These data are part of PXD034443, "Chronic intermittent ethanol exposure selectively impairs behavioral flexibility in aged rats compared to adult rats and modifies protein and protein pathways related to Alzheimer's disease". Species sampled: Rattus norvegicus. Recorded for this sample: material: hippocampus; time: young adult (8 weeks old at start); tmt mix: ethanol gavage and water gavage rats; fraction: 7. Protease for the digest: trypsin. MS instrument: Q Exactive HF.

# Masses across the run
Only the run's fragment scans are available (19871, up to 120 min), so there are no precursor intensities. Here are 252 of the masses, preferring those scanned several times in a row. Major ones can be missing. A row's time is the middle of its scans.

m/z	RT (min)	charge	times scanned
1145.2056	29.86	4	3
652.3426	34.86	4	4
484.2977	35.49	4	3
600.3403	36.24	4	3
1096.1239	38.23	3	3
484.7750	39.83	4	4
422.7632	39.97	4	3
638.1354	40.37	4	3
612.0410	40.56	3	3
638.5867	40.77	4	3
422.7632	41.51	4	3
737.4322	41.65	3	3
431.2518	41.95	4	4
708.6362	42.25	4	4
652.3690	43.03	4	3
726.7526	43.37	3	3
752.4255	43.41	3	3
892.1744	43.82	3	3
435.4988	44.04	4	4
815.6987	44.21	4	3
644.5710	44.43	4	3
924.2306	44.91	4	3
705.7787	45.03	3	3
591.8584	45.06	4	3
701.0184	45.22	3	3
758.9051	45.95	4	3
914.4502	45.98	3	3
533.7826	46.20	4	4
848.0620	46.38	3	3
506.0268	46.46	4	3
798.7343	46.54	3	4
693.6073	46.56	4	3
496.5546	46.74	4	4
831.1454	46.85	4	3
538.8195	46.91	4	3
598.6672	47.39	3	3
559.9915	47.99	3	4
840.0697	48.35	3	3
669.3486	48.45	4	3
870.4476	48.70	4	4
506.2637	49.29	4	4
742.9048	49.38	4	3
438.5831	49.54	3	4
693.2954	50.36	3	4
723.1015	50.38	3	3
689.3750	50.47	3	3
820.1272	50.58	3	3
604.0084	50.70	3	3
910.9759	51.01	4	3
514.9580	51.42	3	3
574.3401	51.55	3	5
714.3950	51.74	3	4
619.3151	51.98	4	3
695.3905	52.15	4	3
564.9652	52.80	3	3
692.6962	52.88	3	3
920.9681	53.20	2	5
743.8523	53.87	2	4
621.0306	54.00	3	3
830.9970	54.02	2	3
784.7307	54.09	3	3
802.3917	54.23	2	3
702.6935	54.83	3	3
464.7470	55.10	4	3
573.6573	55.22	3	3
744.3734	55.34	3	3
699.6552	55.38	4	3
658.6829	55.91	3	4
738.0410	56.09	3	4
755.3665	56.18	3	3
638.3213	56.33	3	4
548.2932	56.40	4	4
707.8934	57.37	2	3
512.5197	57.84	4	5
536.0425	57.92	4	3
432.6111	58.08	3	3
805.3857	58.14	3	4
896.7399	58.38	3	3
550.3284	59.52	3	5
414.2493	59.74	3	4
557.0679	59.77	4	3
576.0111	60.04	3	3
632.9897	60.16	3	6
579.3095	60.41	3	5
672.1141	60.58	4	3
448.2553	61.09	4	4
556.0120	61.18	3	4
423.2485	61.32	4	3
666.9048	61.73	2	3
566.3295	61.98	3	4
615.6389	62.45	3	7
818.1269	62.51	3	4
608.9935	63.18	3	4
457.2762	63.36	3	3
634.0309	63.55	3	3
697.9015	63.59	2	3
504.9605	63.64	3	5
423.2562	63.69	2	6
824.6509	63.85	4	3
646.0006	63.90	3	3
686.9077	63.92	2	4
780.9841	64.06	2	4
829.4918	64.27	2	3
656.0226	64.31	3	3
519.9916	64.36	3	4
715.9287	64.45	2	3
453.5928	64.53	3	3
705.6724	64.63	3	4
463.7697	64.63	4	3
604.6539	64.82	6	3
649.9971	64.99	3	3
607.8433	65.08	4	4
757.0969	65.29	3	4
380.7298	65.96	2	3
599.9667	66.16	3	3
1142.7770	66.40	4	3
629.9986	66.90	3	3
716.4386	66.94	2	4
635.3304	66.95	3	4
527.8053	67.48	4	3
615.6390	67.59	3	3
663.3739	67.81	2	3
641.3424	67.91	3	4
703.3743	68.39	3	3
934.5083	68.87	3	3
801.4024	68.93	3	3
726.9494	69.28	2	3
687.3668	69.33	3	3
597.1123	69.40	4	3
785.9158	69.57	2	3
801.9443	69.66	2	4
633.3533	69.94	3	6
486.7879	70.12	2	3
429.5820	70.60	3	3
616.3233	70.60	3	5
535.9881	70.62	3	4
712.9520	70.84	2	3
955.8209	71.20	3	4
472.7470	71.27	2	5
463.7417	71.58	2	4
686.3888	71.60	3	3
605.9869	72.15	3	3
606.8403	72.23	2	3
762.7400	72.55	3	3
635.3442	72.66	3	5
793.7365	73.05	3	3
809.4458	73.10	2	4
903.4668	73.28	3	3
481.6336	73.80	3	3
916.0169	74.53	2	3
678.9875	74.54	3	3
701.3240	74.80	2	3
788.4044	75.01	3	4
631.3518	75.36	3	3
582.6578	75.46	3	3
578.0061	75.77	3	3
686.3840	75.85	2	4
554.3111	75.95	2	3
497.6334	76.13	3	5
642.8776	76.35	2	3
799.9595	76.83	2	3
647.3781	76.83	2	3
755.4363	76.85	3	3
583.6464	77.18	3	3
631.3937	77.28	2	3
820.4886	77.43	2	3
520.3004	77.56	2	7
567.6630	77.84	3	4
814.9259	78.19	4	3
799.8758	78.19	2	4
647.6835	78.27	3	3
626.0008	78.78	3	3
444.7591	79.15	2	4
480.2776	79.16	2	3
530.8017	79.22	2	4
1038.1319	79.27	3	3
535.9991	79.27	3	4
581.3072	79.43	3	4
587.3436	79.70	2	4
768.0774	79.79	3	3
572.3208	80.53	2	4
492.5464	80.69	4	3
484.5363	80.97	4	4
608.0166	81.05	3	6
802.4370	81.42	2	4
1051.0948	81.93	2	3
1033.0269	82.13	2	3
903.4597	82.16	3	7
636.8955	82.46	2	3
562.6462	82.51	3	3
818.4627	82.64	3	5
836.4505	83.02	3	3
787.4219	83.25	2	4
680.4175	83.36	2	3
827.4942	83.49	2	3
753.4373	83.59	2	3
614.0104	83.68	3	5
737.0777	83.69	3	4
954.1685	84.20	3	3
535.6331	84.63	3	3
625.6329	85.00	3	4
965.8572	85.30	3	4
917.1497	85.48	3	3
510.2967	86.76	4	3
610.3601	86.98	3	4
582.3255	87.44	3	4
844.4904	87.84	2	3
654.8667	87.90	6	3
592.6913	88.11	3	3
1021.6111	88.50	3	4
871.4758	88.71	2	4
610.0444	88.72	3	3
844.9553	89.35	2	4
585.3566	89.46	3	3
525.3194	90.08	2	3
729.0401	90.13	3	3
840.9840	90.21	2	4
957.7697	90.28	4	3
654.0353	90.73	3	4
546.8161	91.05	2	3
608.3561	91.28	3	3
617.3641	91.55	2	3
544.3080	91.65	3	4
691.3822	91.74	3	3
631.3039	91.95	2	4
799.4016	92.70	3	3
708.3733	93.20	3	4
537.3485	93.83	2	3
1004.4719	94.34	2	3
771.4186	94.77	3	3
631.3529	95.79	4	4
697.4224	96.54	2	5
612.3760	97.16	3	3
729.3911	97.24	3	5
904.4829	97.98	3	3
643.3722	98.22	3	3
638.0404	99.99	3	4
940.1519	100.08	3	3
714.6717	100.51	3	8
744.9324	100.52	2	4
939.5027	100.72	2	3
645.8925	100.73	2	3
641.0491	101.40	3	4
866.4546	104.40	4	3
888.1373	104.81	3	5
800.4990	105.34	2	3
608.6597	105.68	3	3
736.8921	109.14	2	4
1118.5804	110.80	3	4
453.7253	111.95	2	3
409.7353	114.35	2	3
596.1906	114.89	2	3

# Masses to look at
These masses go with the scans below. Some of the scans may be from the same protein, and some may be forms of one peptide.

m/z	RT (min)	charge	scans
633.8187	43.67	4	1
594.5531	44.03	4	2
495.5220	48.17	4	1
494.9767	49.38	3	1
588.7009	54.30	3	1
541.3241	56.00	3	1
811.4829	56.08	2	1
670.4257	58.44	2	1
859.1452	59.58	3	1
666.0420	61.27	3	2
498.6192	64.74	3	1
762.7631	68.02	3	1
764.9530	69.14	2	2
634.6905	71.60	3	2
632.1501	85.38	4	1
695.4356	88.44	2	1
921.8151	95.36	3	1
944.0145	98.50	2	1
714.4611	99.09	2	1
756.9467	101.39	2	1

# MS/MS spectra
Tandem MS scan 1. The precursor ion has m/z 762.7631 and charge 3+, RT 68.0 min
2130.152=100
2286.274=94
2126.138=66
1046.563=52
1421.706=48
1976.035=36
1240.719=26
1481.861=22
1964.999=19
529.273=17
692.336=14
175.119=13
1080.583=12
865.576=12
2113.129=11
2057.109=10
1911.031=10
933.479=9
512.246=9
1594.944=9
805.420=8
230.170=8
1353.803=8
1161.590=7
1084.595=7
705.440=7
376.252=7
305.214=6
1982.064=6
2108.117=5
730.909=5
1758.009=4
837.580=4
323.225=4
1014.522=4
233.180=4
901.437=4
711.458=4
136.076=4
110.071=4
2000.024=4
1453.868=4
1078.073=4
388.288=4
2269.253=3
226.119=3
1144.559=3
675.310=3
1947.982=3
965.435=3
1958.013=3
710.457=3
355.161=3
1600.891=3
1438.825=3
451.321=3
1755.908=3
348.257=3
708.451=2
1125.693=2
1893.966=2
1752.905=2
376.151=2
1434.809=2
ID: (tmtpro)-AGK(tmtpro)PYDLQIYPQER
Estimated confidence: confident
Peaks accounted for:
parent	2286.274
y8	1046.563
y11	1421.706
b6	1240.719
b8	1481.861
y4	529.273
y5	692.336
y1	175.119
b3	865.576
y13	1911.031
y7	933.479
y4-NH3	512.246
b9	1594.944
y6	805.420
b7	1353.803
y9	1161.590
b1	376.252
tag ion	305.214
b10	1758.009
a3	837.580
immonium Y	136.076
a8	1453.868
y9-NH3	1144.559
y5-NH3	675.310
internal PQE	355.161
a1	348.257
b5	1125.693
internal PYD	376.151

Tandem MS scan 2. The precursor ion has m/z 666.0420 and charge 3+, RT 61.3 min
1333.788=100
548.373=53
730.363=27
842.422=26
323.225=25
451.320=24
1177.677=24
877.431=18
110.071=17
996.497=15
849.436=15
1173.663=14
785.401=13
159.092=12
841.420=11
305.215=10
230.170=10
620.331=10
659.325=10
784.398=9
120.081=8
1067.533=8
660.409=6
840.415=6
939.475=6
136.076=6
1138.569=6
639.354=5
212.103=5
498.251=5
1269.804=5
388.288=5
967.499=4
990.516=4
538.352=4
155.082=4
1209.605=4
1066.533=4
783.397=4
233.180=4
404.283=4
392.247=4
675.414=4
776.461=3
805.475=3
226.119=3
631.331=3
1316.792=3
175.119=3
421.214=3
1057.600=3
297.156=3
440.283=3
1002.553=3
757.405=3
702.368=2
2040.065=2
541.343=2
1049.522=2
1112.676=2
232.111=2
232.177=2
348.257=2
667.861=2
ID: (tmtpro)-GSGGGYGPGAAALQPK(tmtpro)
Estimated confidence: fairly confident
Peaks accounted for:
y2	548.373
y1	451.320
tag ion	305.215
b5	620.331
b7	840.415
immonium Y	136.076
b6	783.397

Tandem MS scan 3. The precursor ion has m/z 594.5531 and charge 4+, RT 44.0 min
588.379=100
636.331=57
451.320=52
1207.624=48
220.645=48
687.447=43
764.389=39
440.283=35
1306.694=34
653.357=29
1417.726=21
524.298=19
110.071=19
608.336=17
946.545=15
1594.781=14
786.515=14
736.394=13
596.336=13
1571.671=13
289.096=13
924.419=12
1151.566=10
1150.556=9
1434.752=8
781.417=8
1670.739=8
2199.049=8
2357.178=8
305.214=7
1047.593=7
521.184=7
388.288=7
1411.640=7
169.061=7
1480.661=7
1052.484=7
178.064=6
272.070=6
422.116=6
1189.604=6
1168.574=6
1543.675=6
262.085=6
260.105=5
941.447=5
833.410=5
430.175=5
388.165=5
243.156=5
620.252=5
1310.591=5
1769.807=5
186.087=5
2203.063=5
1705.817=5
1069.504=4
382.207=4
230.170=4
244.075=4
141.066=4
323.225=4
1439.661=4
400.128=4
ID: (tmtpro)-QGYQC(cam)QVC(cam)TC(cam)VVHK(tmtpro)
Estimated confidence: confident
Peaks accounted for:
y2	588.379
b3-NH3	636.331
y1	451.320
y7	1207.624
y3	687.447
b4-NH3	764.389
y8	1306.694
b3	653.357
y9-NH3	1417.726
y6(2+)	524.298
immonium H	110.071
y5	946.545
y10	1594.781
y4	786.515
b10-H2O	1571.671
internal QC(cam)	289.096
b5-NH3	924.419
b7-H2O M+1	1151.566
b7-H2O	1150.556
y9	1434.752
b4	781.417
b11-H2O	1670.739
tag ion	305.214
y6	1047.593
internal VC(cam)TC(cam)	521.184
b9-H2O	1411.640
b6-NH3	1052.484
internal C(cam)TC(cam)	422.116
y7-H2O	1189.604
b7	1168.574
internal C(cam)T	262.085
internal VC(cam)	260.105
b5	941.447
internal C(cam)QV	388.165
b8-H2O	1310.591
b12-H2O	1769.807
y11-NH3	1705.817
b6	1069.504
internal C(cam)T-H2O	244.075

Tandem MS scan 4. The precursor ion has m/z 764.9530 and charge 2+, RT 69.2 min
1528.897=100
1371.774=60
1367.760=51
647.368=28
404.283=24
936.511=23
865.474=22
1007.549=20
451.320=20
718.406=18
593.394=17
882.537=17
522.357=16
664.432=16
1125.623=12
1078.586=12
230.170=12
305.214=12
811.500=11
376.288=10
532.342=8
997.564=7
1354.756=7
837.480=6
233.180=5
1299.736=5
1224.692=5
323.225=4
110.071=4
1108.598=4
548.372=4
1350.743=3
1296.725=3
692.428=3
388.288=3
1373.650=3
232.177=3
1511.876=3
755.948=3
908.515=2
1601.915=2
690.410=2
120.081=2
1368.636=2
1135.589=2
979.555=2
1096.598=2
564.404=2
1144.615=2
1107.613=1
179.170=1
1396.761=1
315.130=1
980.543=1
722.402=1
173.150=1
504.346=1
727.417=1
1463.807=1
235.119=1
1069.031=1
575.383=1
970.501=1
ID: (tmtpro)-VQDAFAAAK(tmtpro)
Estimated confidence: confident
Peaks accounted for:
parent	1528.897
b3	647.368
b1	404.283
b6	936.511
b5	865.474
b7	1007.549
y1	451.320
b4	718.406
y3	593.394
y6	882.537
y2	522.357
y4	664.432
y8	1125.623
b8	1078.586
tag ion	305.214
y5	811.500
a1	376.288
b2	532.342
y7	997.564
a5	837.480
y8-NH3	1108.598
parent-H2O(2+)	755.948
a6	908.515
a4	690.410
immonium F	120.081
y7-H2O	979.555
y8-H2O	1107.613
internal QDA	315.130
y7-NH3	980.543
a2	504.346
y3-H2O	575.383

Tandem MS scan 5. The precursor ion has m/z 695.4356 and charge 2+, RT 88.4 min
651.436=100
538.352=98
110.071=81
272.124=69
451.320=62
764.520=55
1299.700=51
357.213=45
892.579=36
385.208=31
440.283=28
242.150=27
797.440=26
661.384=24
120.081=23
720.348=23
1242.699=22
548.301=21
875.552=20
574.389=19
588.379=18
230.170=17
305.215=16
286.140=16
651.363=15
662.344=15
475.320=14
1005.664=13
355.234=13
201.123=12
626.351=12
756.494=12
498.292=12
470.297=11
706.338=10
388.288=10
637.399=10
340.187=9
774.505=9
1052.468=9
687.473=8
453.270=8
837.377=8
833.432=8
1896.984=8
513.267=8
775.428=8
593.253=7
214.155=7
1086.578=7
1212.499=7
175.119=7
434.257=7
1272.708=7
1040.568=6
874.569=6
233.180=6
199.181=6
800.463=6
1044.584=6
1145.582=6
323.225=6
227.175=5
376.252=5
ID: VGDIIQIISK(tmtpro)
Estimated confidence: confident
Peaks accounted for:
y3	651.436
y2	538.352
b3	272.124
y1	451.320
y4	764.520
a4	357.213
y5	892.579
b4	385.208
internal IQ	242.150
y5-NH3	875.552
tag ion	305.215
internal GDI	286.140
y6	1005.664
internal IIQ	355.234
internal IS	201.123
b6	626.351
b5	498.292
a5	470.297
internal IQ-CO	214.155
y5-H2O	874.569
internal II-CO	199.181
internal II	227.175

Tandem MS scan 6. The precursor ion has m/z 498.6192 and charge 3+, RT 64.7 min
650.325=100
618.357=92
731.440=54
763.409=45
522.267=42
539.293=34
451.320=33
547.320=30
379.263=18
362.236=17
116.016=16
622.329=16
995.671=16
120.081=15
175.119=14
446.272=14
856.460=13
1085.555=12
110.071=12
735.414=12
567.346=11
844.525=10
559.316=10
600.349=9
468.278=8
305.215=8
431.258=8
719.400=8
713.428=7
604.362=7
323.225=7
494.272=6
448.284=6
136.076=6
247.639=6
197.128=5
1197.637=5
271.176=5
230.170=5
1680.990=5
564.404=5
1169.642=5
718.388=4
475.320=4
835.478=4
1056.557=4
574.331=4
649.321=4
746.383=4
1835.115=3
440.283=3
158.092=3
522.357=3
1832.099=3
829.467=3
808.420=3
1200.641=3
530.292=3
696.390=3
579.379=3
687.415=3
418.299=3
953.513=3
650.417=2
ID: (tmtpro)-GC(cam)QLIATGTLR
Estimated confidence: confident
Peaks accounted for:
b3	650.325
y6	618.357
y7	731.440
b4	763.409
b2	522.267
y5	547.320
b1	362.236
a3	622.329
y1	175.119
y4	446.272
a4	735.414
y8	844.525
y6-H2O	600.349
tag ion	305.215
y7-H2O	713.428
a2	494.272
y2-NH3	271.176
b4-NH3	746.383
y1-NH3	158.092
y5-NH3	530.292

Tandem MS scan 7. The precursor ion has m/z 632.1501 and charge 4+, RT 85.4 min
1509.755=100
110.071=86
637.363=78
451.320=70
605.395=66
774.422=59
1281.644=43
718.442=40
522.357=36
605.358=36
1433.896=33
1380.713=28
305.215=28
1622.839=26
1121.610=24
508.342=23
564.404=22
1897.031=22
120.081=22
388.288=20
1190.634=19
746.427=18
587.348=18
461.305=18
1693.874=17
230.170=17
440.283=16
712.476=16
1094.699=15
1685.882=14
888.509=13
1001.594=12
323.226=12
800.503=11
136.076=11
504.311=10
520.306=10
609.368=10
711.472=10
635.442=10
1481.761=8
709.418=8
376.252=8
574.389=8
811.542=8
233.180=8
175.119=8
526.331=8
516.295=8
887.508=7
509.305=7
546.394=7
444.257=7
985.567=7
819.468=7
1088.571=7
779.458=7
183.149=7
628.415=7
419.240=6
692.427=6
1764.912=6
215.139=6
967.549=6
ID: (tmtpro)-FGQHLIK(tmtpro)PSVVFLK(tmtpro)
Estimated confidence: confident
Peaks accounted for:
immonium H	110.071
b3	637.363
y1	451.320
b4	774.422
tag ion	305.215
y2	564.404
immonium F	120.081
a4	746.427
a3	609.368
y3	711.472
b5	887.508
b2	509.305
y2-H2O	546.394
b5(2+)	444.257
b13(3+)	692.427

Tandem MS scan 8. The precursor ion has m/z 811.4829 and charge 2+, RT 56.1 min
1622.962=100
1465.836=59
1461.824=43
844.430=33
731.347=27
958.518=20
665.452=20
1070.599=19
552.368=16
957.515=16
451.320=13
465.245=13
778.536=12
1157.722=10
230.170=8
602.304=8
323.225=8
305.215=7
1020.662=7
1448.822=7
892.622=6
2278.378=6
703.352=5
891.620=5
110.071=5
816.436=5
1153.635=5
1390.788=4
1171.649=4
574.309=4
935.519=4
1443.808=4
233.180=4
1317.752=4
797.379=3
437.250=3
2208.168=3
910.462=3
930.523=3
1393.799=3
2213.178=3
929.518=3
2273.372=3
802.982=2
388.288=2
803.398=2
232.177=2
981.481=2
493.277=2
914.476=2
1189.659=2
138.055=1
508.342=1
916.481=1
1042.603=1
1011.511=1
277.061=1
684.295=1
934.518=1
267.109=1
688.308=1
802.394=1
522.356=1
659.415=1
ID: (tmtpro)-C(cam)HELIITK(tmtpro)
Estimated confidence: confident
Peaks accounted for:
b4	844.430
b3	731.347
y3	665.452
b6	1070.599
y2	552.368
b5	957.515
y1	451.320
b1	465.245
y4	778.536
y7	1157.722
b2	602.304
tag ion	305.215
y6	1020.662
a3	703.352
y5	891.620
immonium H	110.071
a4	816.436
b7-H2O	1153.635
b7	1171.649
a2	574.309
a1	437.250
a5 M+1	930.523
a5	929.518
internal HELI	493.277
a6	1042.603

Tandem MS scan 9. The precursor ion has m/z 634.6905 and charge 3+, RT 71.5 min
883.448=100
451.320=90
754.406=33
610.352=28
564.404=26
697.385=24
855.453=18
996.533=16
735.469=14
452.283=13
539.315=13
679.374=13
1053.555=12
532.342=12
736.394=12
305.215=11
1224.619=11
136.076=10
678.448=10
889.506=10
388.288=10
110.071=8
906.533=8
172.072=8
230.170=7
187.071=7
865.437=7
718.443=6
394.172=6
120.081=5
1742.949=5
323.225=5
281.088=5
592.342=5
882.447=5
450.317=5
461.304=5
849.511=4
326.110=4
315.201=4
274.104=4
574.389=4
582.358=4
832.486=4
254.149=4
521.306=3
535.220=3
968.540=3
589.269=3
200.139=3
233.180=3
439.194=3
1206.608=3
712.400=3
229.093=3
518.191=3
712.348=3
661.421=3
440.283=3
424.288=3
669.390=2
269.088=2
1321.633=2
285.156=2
ID: (tmtpro)-FSASGELGNGNIK(tmtpro)
Estimated confidence: confident
Peaks accounted for:
b6	883.448
y1	451.320
b5	754.406
b3	610.352
y2	564.404
b4	697.385
a6	855.453
b7	996.533
y4	735.469
b1	452.283
b2	539.315
b4-H2O	679.374
b8	1053.555
b5-H2O	736.394
tag ion	305.215
b10	1224.619
y3	678.448
y6-NH3	889.506
y6	906.533
internal GN	172.072
internal GE	187.071
b6-H2O	865.437
y4-NH3	718.443
immonium F	120.081
b3-H2O	592.342
y5	849.511
internal SGE	274.104
a3	582.358
y5-NH3	832.486
b2-H2O	521.306
a7	968.540
b10-H2O	1206.608
internal GNG	229.093
y3-NH3	661.421
a1	424.288
a4	669.390
b11-NH3	1321.633
internal LGN	285.156

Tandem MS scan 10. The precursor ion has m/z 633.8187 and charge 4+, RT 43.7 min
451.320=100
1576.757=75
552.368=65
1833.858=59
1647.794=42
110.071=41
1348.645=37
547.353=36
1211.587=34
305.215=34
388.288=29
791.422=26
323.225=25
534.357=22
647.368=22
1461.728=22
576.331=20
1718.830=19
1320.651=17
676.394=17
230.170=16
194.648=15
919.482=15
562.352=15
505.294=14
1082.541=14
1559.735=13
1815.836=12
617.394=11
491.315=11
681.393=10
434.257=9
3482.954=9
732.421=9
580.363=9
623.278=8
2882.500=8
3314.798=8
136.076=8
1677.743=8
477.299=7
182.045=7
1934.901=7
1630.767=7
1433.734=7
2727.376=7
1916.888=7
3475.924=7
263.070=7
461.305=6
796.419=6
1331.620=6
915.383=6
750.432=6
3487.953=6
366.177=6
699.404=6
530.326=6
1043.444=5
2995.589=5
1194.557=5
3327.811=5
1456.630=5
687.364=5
ID: NK(tmtpro)EDQYEHLDAADM(ox)TK(tmtpro)
Estimated confidence: confident
Peaks accounted for:
y1	451.320
b10	1576.757
y2	552.368
b13	1833.858
b11	1647.794
immonium H	110.071
b8	1348.645
b2	547.353
b7	1211.587
tag ion	305.215
b4	791.422
y2-H2O	534.357
b9	1461.728
b12	1718.830
a8	1320.651
b3	676.394
b5	919.482
internal K(tmtpro)E	562.352
b6	1082.541
b10-NH3	1559.735
b13-H2O	1815.836
y3-H2O	681.393
immonium Y	136.076
b11-NH3	1630.767
a9	1433.734
b14-CH4SO	1916.888
internal DM(ox)	263.070
y4-H2O	796.419
b8-NH3	1331.620
y4-CH4SO	750.432
internal HLD	366.177
y3	699.404
b2-NH3	530.326
b7-NH3	1194.557

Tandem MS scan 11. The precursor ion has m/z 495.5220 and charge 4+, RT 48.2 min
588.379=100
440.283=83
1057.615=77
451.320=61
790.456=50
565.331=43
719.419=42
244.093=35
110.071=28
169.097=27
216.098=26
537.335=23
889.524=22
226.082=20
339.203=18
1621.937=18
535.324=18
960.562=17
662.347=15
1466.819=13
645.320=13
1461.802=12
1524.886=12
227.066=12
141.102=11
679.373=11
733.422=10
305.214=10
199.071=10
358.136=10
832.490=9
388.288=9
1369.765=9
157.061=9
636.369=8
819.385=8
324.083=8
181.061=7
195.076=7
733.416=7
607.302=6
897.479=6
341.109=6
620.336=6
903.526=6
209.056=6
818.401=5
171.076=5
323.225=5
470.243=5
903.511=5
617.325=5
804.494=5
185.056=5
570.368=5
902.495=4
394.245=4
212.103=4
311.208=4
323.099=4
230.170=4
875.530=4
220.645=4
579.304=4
ID: (tmtpro)-NENPYPAVAMHK(tmtpro)
Estimated confidence: confident
Peaks accounted for:
y2	588.379
y7	1057.615
y1	451.320
y4	790.456
y3	719.419
internal EN	244.093
immonium H	110.071
internal PA	169.097
internal EN-CO	216.098
y5	889.524
internal EN-H2O	226.082
internal PAVA	339.203
y6	960.562
b3	662.347
b3-NH3	645.320
internal PA-CO	141.102
tag ion	305.214
internal PAVAMH	607.302
internal PAVAM	470.243
y2-H2O	570.368
internal NP	212.103

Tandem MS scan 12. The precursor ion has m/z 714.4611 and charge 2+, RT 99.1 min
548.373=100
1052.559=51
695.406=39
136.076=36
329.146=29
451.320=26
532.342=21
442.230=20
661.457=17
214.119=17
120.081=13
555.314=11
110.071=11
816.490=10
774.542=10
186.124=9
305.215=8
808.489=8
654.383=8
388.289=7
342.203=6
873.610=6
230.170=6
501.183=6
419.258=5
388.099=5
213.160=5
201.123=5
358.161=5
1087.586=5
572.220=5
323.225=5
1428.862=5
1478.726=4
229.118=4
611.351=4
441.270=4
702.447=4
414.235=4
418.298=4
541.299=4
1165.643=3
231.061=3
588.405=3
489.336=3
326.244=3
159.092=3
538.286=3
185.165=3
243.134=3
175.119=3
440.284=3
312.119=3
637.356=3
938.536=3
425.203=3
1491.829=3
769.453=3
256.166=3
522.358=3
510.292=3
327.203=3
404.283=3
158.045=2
ID: NVDIIVLLPK(tmtpro)
Estimated confidence: confident
Peaks accounted for:
y2	548.373
b3	329.146
y1	451.320
b4	442.230
y3	661.457
b2	214.119
b5	555.314
y4	774.542
a2	186.124
tag ion	305.215
b6	654.383
internal DII	342.203
y5	873.610
internal IV	213.160
internal DI-CO	201.123
internal DI	229.118
internal VDII	441.270
a4	414.235
internal IIV	326.244
b5-NH3	538.286
internal IV-CO	185.165
b3-NH3	312.119
b6-NH3	637.356
b4-NH3	425.203

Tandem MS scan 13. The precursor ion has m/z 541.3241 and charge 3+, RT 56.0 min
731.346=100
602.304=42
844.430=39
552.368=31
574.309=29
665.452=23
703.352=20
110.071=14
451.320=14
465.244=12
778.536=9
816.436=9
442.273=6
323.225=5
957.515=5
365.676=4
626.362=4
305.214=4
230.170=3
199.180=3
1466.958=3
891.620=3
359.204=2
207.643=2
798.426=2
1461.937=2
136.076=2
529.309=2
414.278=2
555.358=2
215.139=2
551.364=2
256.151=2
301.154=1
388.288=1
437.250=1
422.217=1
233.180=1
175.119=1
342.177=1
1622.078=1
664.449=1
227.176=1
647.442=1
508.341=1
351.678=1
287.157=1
The same neutral mass as scan 8, in a different charge state and at about the same time. Recurring here: that scan's b3, b4, b5, y1, y2, y3, y4 and y5.
ID: (tmtpro)-C(cam)HELIITK(tmtpro)
Estimated confidence: confident
Peaks accounted for:
b3	731.346
b2	602.304
b4	844.430
y2	552.368
a2	574.309
y3	665.452
a3	703.352
immonium H	110.071
y1	451.320
b1	465.244
y4	778.536
a4	816.436
b5	957.515
tag ion	305.214
internal LI-CO	199.180
y5	891.620
internal IT	215.139
a1	437.250
internal LI	227.176
y3-H2O	647.442

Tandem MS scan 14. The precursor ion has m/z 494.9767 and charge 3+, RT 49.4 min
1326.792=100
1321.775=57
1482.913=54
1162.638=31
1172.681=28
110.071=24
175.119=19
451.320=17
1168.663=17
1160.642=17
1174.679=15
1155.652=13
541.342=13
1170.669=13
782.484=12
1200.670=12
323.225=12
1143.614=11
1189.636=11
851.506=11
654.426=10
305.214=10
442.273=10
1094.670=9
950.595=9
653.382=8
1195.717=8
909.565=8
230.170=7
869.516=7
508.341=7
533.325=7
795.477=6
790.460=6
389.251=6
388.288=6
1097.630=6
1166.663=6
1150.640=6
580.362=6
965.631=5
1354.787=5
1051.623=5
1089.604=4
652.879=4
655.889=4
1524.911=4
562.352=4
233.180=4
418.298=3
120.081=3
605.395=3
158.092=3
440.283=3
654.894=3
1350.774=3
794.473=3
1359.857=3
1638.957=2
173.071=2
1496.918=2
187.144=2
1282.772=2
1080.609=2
ID: (tmtpro)-LDK(tmtpro)ETLR
Estimated confidence: fairly confident
Peaks accounted for:
parent	1482.913
y1	175.119
tag ion	305.214
b4	1094.670
y5	950.595
b5	1195.717
b2	533.325
y3	389.251
b3	965.631
b1	418.298
y1-NH3	158.092

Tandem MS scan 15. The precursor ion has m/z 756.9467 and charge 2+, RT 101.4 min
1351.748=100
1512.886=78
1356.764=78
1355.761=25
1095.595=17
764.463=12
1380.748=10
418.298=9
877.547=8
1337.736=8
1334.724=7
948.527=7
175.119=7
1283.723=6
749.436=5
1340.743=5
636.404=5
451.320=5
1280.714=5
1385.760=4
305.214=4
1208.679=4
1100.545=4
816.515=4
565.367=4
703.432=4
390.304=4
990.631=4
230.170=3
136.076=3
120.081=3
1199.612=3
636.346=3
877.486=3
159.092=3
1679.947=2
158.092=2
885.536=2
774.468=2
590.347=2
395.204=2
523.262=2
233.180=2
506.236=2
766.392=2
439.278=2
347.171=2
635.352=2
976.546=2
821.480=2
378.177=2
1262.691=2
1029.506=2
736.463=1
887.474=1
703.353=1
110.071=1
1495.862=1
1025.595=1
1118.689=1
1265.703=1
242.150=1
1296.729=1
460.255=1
ID: (tmtpro)-LFAQLLQGYR
Estimated confidence: confident
Peaks accounted for:
parent	1512.886
y9	1095.595
b4	764.463
b1	418.298
b5	877.547
y8	948.527
y1	175.119
y6	749.436
b3	636.404
tag ion	305.214
b2	565.367
a1	390.304
b6	990.631
immonium Y	136.076
immonium F	120.081
y5	636.346
y7	877.486
y1-NH3	158.092
y3	395.204
y4	523.262
y4-NH3	506.236
internal FAQ	347.171
y3-NH3	378.177
a4	736.463
b7	1118.689
internal FAQL	460.255

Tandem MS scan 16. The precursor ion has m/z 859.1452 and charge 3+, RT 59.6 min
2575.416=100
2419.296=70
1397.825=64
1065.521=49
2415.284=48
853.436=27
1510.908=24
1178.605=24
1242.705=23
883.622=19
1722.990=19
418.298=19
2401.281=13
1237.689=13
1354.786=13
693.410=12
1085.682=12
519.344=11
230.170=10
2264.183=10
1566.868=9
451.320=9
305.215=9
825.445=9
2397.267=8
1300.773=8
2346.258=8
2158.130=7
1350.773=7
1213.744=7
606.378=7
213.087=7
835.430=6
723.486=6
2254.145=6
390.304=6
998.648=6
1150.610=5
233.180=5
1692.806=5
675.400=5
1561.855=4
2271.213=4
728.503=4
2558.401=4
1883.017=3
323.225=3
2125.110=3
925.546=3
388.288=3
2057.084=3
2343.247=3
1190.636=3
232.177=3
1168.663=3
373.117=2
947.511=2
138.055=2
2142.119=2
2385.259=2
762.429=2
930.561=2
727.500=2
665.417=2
ID: (tmtpro)-LTSSC(cam)PDLPSQSDK(tmtpro)K(tmtpro)
Estimated confidence: confident
Peaks accounted for:
parent	2575.416
y7	1397.825
b7	1065.521
b5	853.436
y8	1510.908
b8	1178.605
y2	883.622
y10	1722.990
b1	418.298
b4	693.410
y4	1085.682
b2	519.344
y1	451.320
tag ion	305.215
a5	825.445
y6	1300.773
y14	2158.130
y5	1213.744
b3	606.378
internal PD	213.087
b5-H2O	835.430
a1	390.304
y3	998.648
a8	1150.610
b13	1692.806
b4-H2O	675.400
y11	1883.017
b14	2125.110
y13	2057.084
internal C(cam)PD	373.117
internal PSQSDK(tmtpro)	947.511
a4	665.417

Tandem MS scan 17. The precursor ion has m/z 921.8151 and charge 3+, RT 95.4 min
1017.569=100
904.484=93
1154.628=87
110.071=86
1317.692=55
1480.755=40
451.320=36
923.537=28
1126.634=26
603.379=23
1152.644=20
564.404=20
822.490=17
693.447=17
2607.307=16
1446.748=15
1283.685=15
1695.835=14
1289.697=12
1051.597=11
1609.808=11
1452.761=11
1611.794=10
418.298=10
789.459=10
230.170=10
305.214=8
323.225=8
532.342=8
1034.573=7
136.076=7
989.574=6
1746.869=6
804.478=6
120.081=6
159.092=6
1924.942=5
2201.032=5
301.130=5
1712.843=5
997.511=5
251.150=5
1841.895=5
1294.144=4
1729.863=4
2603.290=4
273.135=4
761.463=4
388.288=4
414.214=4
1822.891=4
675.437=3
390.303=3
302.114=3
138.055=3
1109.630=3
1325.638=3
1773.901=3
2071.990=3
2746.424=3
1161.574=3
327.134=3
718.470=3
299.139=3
ID: (tmtpro)-INAWDLHYYMTQTEELK(tmtpro)
Estimated confidence: confident
Peaks accounted for:
b6	1017.569
b5	904.484
b7	1154.628
immonium H	110.071
b8	1317.692
b9	1480.755
y1	451.320
y5	923.537
a7	1126.634
b3	603.379
y7	1152.644
y2	564.404
y4	822.490
y3	693.447
y9	1446.748
y8	1283.685
a8	1289.697
y6	1051.597
y10	1609.808
a9	1452.761
b10	1611.794
b1	418.298
b4	789.459
tag ion	305.214
b2	532.342
y6-NH3	1034.573
immonium Y	136.076
a6	989.574
y11	1746.869
y4-H2O	804.478
immonium W	159.092
internal HY	301.130
b11	1712.843
internal LH	251.150
internal HY-CO	273.135
a4	761.463
internal LHY	414.214
b12-H2O	1822.891
y3-H2O	675.437
a1	390.303
internal WD	302.114
internal YY	327.134
internal YY-CO	299.139

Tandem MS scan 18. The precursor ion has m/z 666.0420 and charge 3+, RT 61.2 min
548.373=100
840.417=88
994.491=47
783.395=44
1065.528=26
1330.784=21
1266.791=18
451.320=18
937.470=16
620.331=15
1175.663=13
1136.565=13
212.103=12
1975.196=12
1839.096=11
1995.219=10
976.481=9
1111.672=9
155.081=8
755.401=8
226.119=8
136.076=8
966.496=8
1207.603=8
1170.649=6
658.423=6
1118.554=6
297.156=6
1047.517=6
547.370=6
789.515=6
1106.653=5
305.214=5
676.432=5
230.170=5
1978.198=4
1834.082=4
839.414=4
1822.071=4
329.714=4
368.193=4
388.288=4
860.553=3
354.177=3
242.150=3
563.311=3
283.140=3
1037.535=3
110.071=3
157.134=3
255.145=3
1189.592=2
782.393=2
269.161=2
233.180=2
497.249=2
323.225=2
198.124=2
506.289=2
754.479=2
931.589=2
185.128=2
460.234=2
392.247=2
Same precursor as scan 2 and at about the same time. Recurring here: that scan's b5, b6, b7, y1 and y2.
ID: (tmtpro)-GSGGGYGPGAAALQPK(tmtpro)
Estimated confidence: confident
Peaks accounted for:
y2	548.373
b7	840.417
b9	994.491
b6	783.395
b10	1065.528
y1	451.320
b8	937.470
b5	620.331
b11	1136.565
internal GPG	212.103
b9-H2O	976.481
internal GP	155.081
a6	755.401
internal QP	226.119
immonium Y	136.076
a9	966.496
b12	1207.603
y3-H2O	658.423
b11-H2O	1118.554
internal PGAA	297.156
b10-H2O	1047.517
y4	789.515
tag ion	305.214
y3	676.432
internal PGAAA	368.193
y5	860.553
internal LQ	242.150
b4	563.311
internal GPGA	283.140
a10	1037.535
internal AL-CO	157.134
b12-H2O	1189.592
internal QP-CO	198.124
b3	506.289
y6	931.589
internal AL	185.128

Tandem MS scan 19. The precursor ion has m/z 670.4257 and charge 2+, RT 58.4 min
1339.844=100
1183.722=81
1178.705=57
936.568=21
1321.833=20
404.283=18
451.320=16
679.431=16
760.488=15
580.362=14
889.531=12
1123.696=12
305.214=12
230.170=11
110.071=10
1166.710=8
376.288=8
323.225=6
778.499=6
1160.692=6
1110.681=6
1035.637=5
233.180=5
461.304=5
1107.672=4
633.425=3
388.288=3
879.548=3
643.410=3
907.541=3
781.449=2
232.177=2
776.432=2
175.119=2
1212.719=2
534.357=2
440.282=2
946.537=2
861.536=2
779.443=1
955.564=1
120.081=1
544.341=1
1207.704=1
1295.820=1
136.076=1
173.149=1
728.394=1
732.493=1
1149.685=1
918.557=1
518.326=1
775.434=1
ID: (tmtpro)-VGTVVEK(tmtpro)
Estimated confidence: confident
Peaks accounted for:
parent	1339.844
y6	936.568
b1	404.283
y1	451.320
y3	679.431
b5	760.488
y2	580.362
b6	889.531
tag ion	305.214
a1	376.288
y4	778.499
b2	461.304
y5	879.548
b4-H2O	643.410
a3	534.357
y5-H2O	861.536
b3-H2O	544.341
a5	732.493
y6-H2O	918.557

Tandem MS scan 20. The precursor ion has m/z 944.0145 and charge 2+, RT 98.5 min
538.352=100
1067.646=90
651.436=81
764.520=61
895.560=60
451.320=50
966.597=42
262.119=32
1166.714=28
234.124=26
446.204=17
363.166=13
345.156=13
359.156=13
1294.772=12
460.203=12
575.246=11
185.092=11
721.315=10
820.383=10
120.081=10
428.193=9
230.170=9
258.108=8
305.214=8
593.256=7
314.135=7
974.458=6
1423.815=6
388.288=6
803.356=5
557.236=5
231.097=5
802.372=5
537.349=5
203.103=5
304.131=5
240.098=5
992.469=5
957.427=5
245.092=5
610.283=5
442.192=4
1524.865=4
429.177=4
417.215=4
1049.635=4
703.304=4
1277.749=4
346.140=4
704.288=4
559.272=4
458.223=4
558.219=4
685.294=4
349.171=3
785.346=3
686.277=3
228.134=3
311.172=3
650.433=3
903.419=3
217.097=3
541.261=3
ID: NFTTEQVTAMLLSK(tmtpro)
Estimated confidence: confident
Peaks accounted for:
y2	538.352
y7	1067.646
y3	651.436
y4	764.520
y5	895.560
y1	451.320
y6	966.597
b2	262.119
y8	1166.714
a2	234.124
b4-H2O	446.204
b3	363.166
b3-H2O	345.156
internal TEQ	359.156
y9	1294.772
internal TTEQ	460.203
b5-H2O	575.246
internal TT-H2O	185.092
b6	721.315
b7	820.383
immonium F	120.081
internal EQ	258.108
tag ion	305.214
b5	593.256
b9-H2O	974.458
y10	1423.815
b7-NH3	803.356
internal TE	231.097
b7-H2O	802.372
internal TT	203.103
internal TAM	304.131
internal EQ-H2O	240.098
b9	992.469
b2-NH3	245.092
y11	1524.865
internal TAML	417.215
y7-H2O	1049.635
b6-H2O	703.304
y9-NH3	1277.749
b3-NH3	346.140
b6-NH3	704.288
internal TEQV	458.223
internal QV	228.134
b8-H2O	903.419

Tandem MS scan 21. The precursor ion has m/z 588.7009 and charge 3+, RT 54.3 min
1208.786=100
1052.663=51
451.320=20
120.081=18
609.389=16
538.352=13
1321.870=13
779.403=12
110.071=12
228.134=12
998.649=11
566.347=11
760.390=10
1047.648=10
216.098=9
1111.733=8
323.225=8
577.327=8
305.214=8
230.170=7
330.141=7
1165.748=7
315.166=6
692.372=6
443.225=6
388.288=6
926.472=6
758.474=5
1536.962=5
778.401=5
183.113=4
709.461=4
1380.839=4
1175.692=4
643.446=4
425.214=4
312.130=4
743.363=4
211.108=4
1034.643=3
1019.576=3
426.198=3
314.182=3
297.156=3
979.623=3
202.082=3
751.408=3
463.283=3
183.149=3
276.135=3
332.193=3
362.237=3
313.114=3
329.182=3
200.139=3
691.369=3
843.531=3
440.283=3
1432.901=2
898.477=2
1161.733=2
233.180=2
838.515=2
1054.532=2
ID: INSQLPLK(tmtpro)DK(tmtpro)
Estimated confidence: confident
Peaks accounted for:
y5	1208.786
y1	451.320
y6	1321.870
b2	228.134
y3	998.649
y2	566.347
internal SQ	216.098
y4	1111.733
tag ion	305.214
internal NSQ	330.141
b3	315.166
b4	443.225
internal PLK(tmtpro)D	758.474
y8	1536.962
internal PLK(tmtpro)	643.446
b4-H2O	425.214
internal NSQ-H2O	312.130
b2-NH3	211.108
b4-NH3	426.198
b3-H2O	297.156
internal NS	202.082
internal SQL	329.182
a2	200.139
y7-NH3	1432.901

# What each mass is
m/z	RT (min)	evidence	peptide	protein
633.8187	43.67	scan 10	NK(tmtpro)EDQYEHLDAADM(ox)TK(tmtpro)	Hspa4
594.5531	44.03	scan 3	(tmtpro)-QGYQC(cam)QVC(cam)TC(cam)VVHK(tmtpro)	Prkce (or a close relative)
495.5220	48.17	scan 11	(tmtpro)-NENPYPAVAMHK(tmtpro)	Sbf1
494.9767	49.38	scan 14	(tmtpro)-LDK(tmtpro)ETLR	Thnsl2
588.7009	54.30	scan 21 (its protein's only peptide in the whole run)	INSQLPLK(tmtpro)DK(tmtpro)	Dcakd (rests on one peptide)
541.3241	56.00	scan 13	(tmtpro)-C(cam)HELIITK(tmtpro)	Prkce
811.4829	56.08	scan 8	(tmtpro)-C(cam)HELIITK(tmtpro)	Prkce
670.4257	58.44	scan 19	(tmtpro)-VGTVVEK(tmtpro)	Fhit
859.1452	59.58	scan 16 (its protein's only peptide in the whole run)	(tmtpro)-LTSSC(cam)PDLPSQSDK(tmtpro)K(tmtpro)	Stx17 (rests on one peptide)
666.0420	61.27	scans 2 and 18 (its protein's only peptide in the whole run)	(tmtpro)-GSGGGYGPGAAALQPK(tmtpro)	Wipf2 (rests on one peptide)
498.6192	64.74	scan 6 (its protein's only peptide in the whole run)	(tmtpro)-GC(cam)QLIATGTLR	Cdc42bpb (rests on one peptide)
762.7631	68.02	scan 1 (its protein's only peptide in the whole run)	(tmtpro)-AGK(tmtpro)PYDLQIYPQER	Dpp8 (rests on one peptide)
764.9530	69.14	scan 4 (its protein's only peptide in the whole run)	(tmtpro)-VQDAFAAAK(tmtpro)	Slc7a5 (rests on one peptide)
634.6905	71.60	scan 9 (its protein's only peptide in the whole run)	(tmtpro)-FSASGELGNGNIK(tmtpro)	Pcna (rests on one peptide)
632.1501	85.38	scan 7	(tmtpro)-FGQHLIK(tmtpro)PSVVFLK(tmtpro)	Fhit
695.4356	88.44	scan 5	VGDIIQIISK(tmtpro)	Cask
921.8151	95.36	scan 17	(tmtpro)-INAWDLHYYMTQTEELK(tmtpro)	Nln
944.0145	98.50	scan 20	NFTTEQVTAMLLSK(tmtpro)	Hspa4
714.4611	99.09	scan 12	NVDIIVLLPK(tmtpro)	Thnsl2
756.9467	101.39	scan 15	(tmtpro)-LFAQLLQGYR	Sbf1

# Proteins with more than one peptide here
- Scans 3, 8 and 13: 2 peptides of Protein kinase C epsilon type (Prkce, P09216). These scans cover residues 197-210 and 212-219 of its 737 residues. 1 of the peptides could also come from a close relative.
- Scans 7 and 19: 2 peptides of Bis(5'-adenosyl)-triphosphatase (Fhit, Q9JIX3). These scans cover residues 5-18 and 65-71 of its 150 residues.
- Scans 10 and 20: 2 peptides of Heat shock 70 kDa protein 4 (Hspa4, O88600). These scans cover residues 111-124 and 718-733 of its 840 residues.
- Scans 11 and 15: 2 peptides of SET binding factor 1 (Sbf1, M0RAP5). These scans cover residues 374-383 and 477-488 of its 1893 residues.
- Scans 12 and 14: 2 peptides of Threonine synthase-like 2 (Thnsl2, Q5M7T9). These scans cover residues 38-44 and 158-167 of its 485 residues.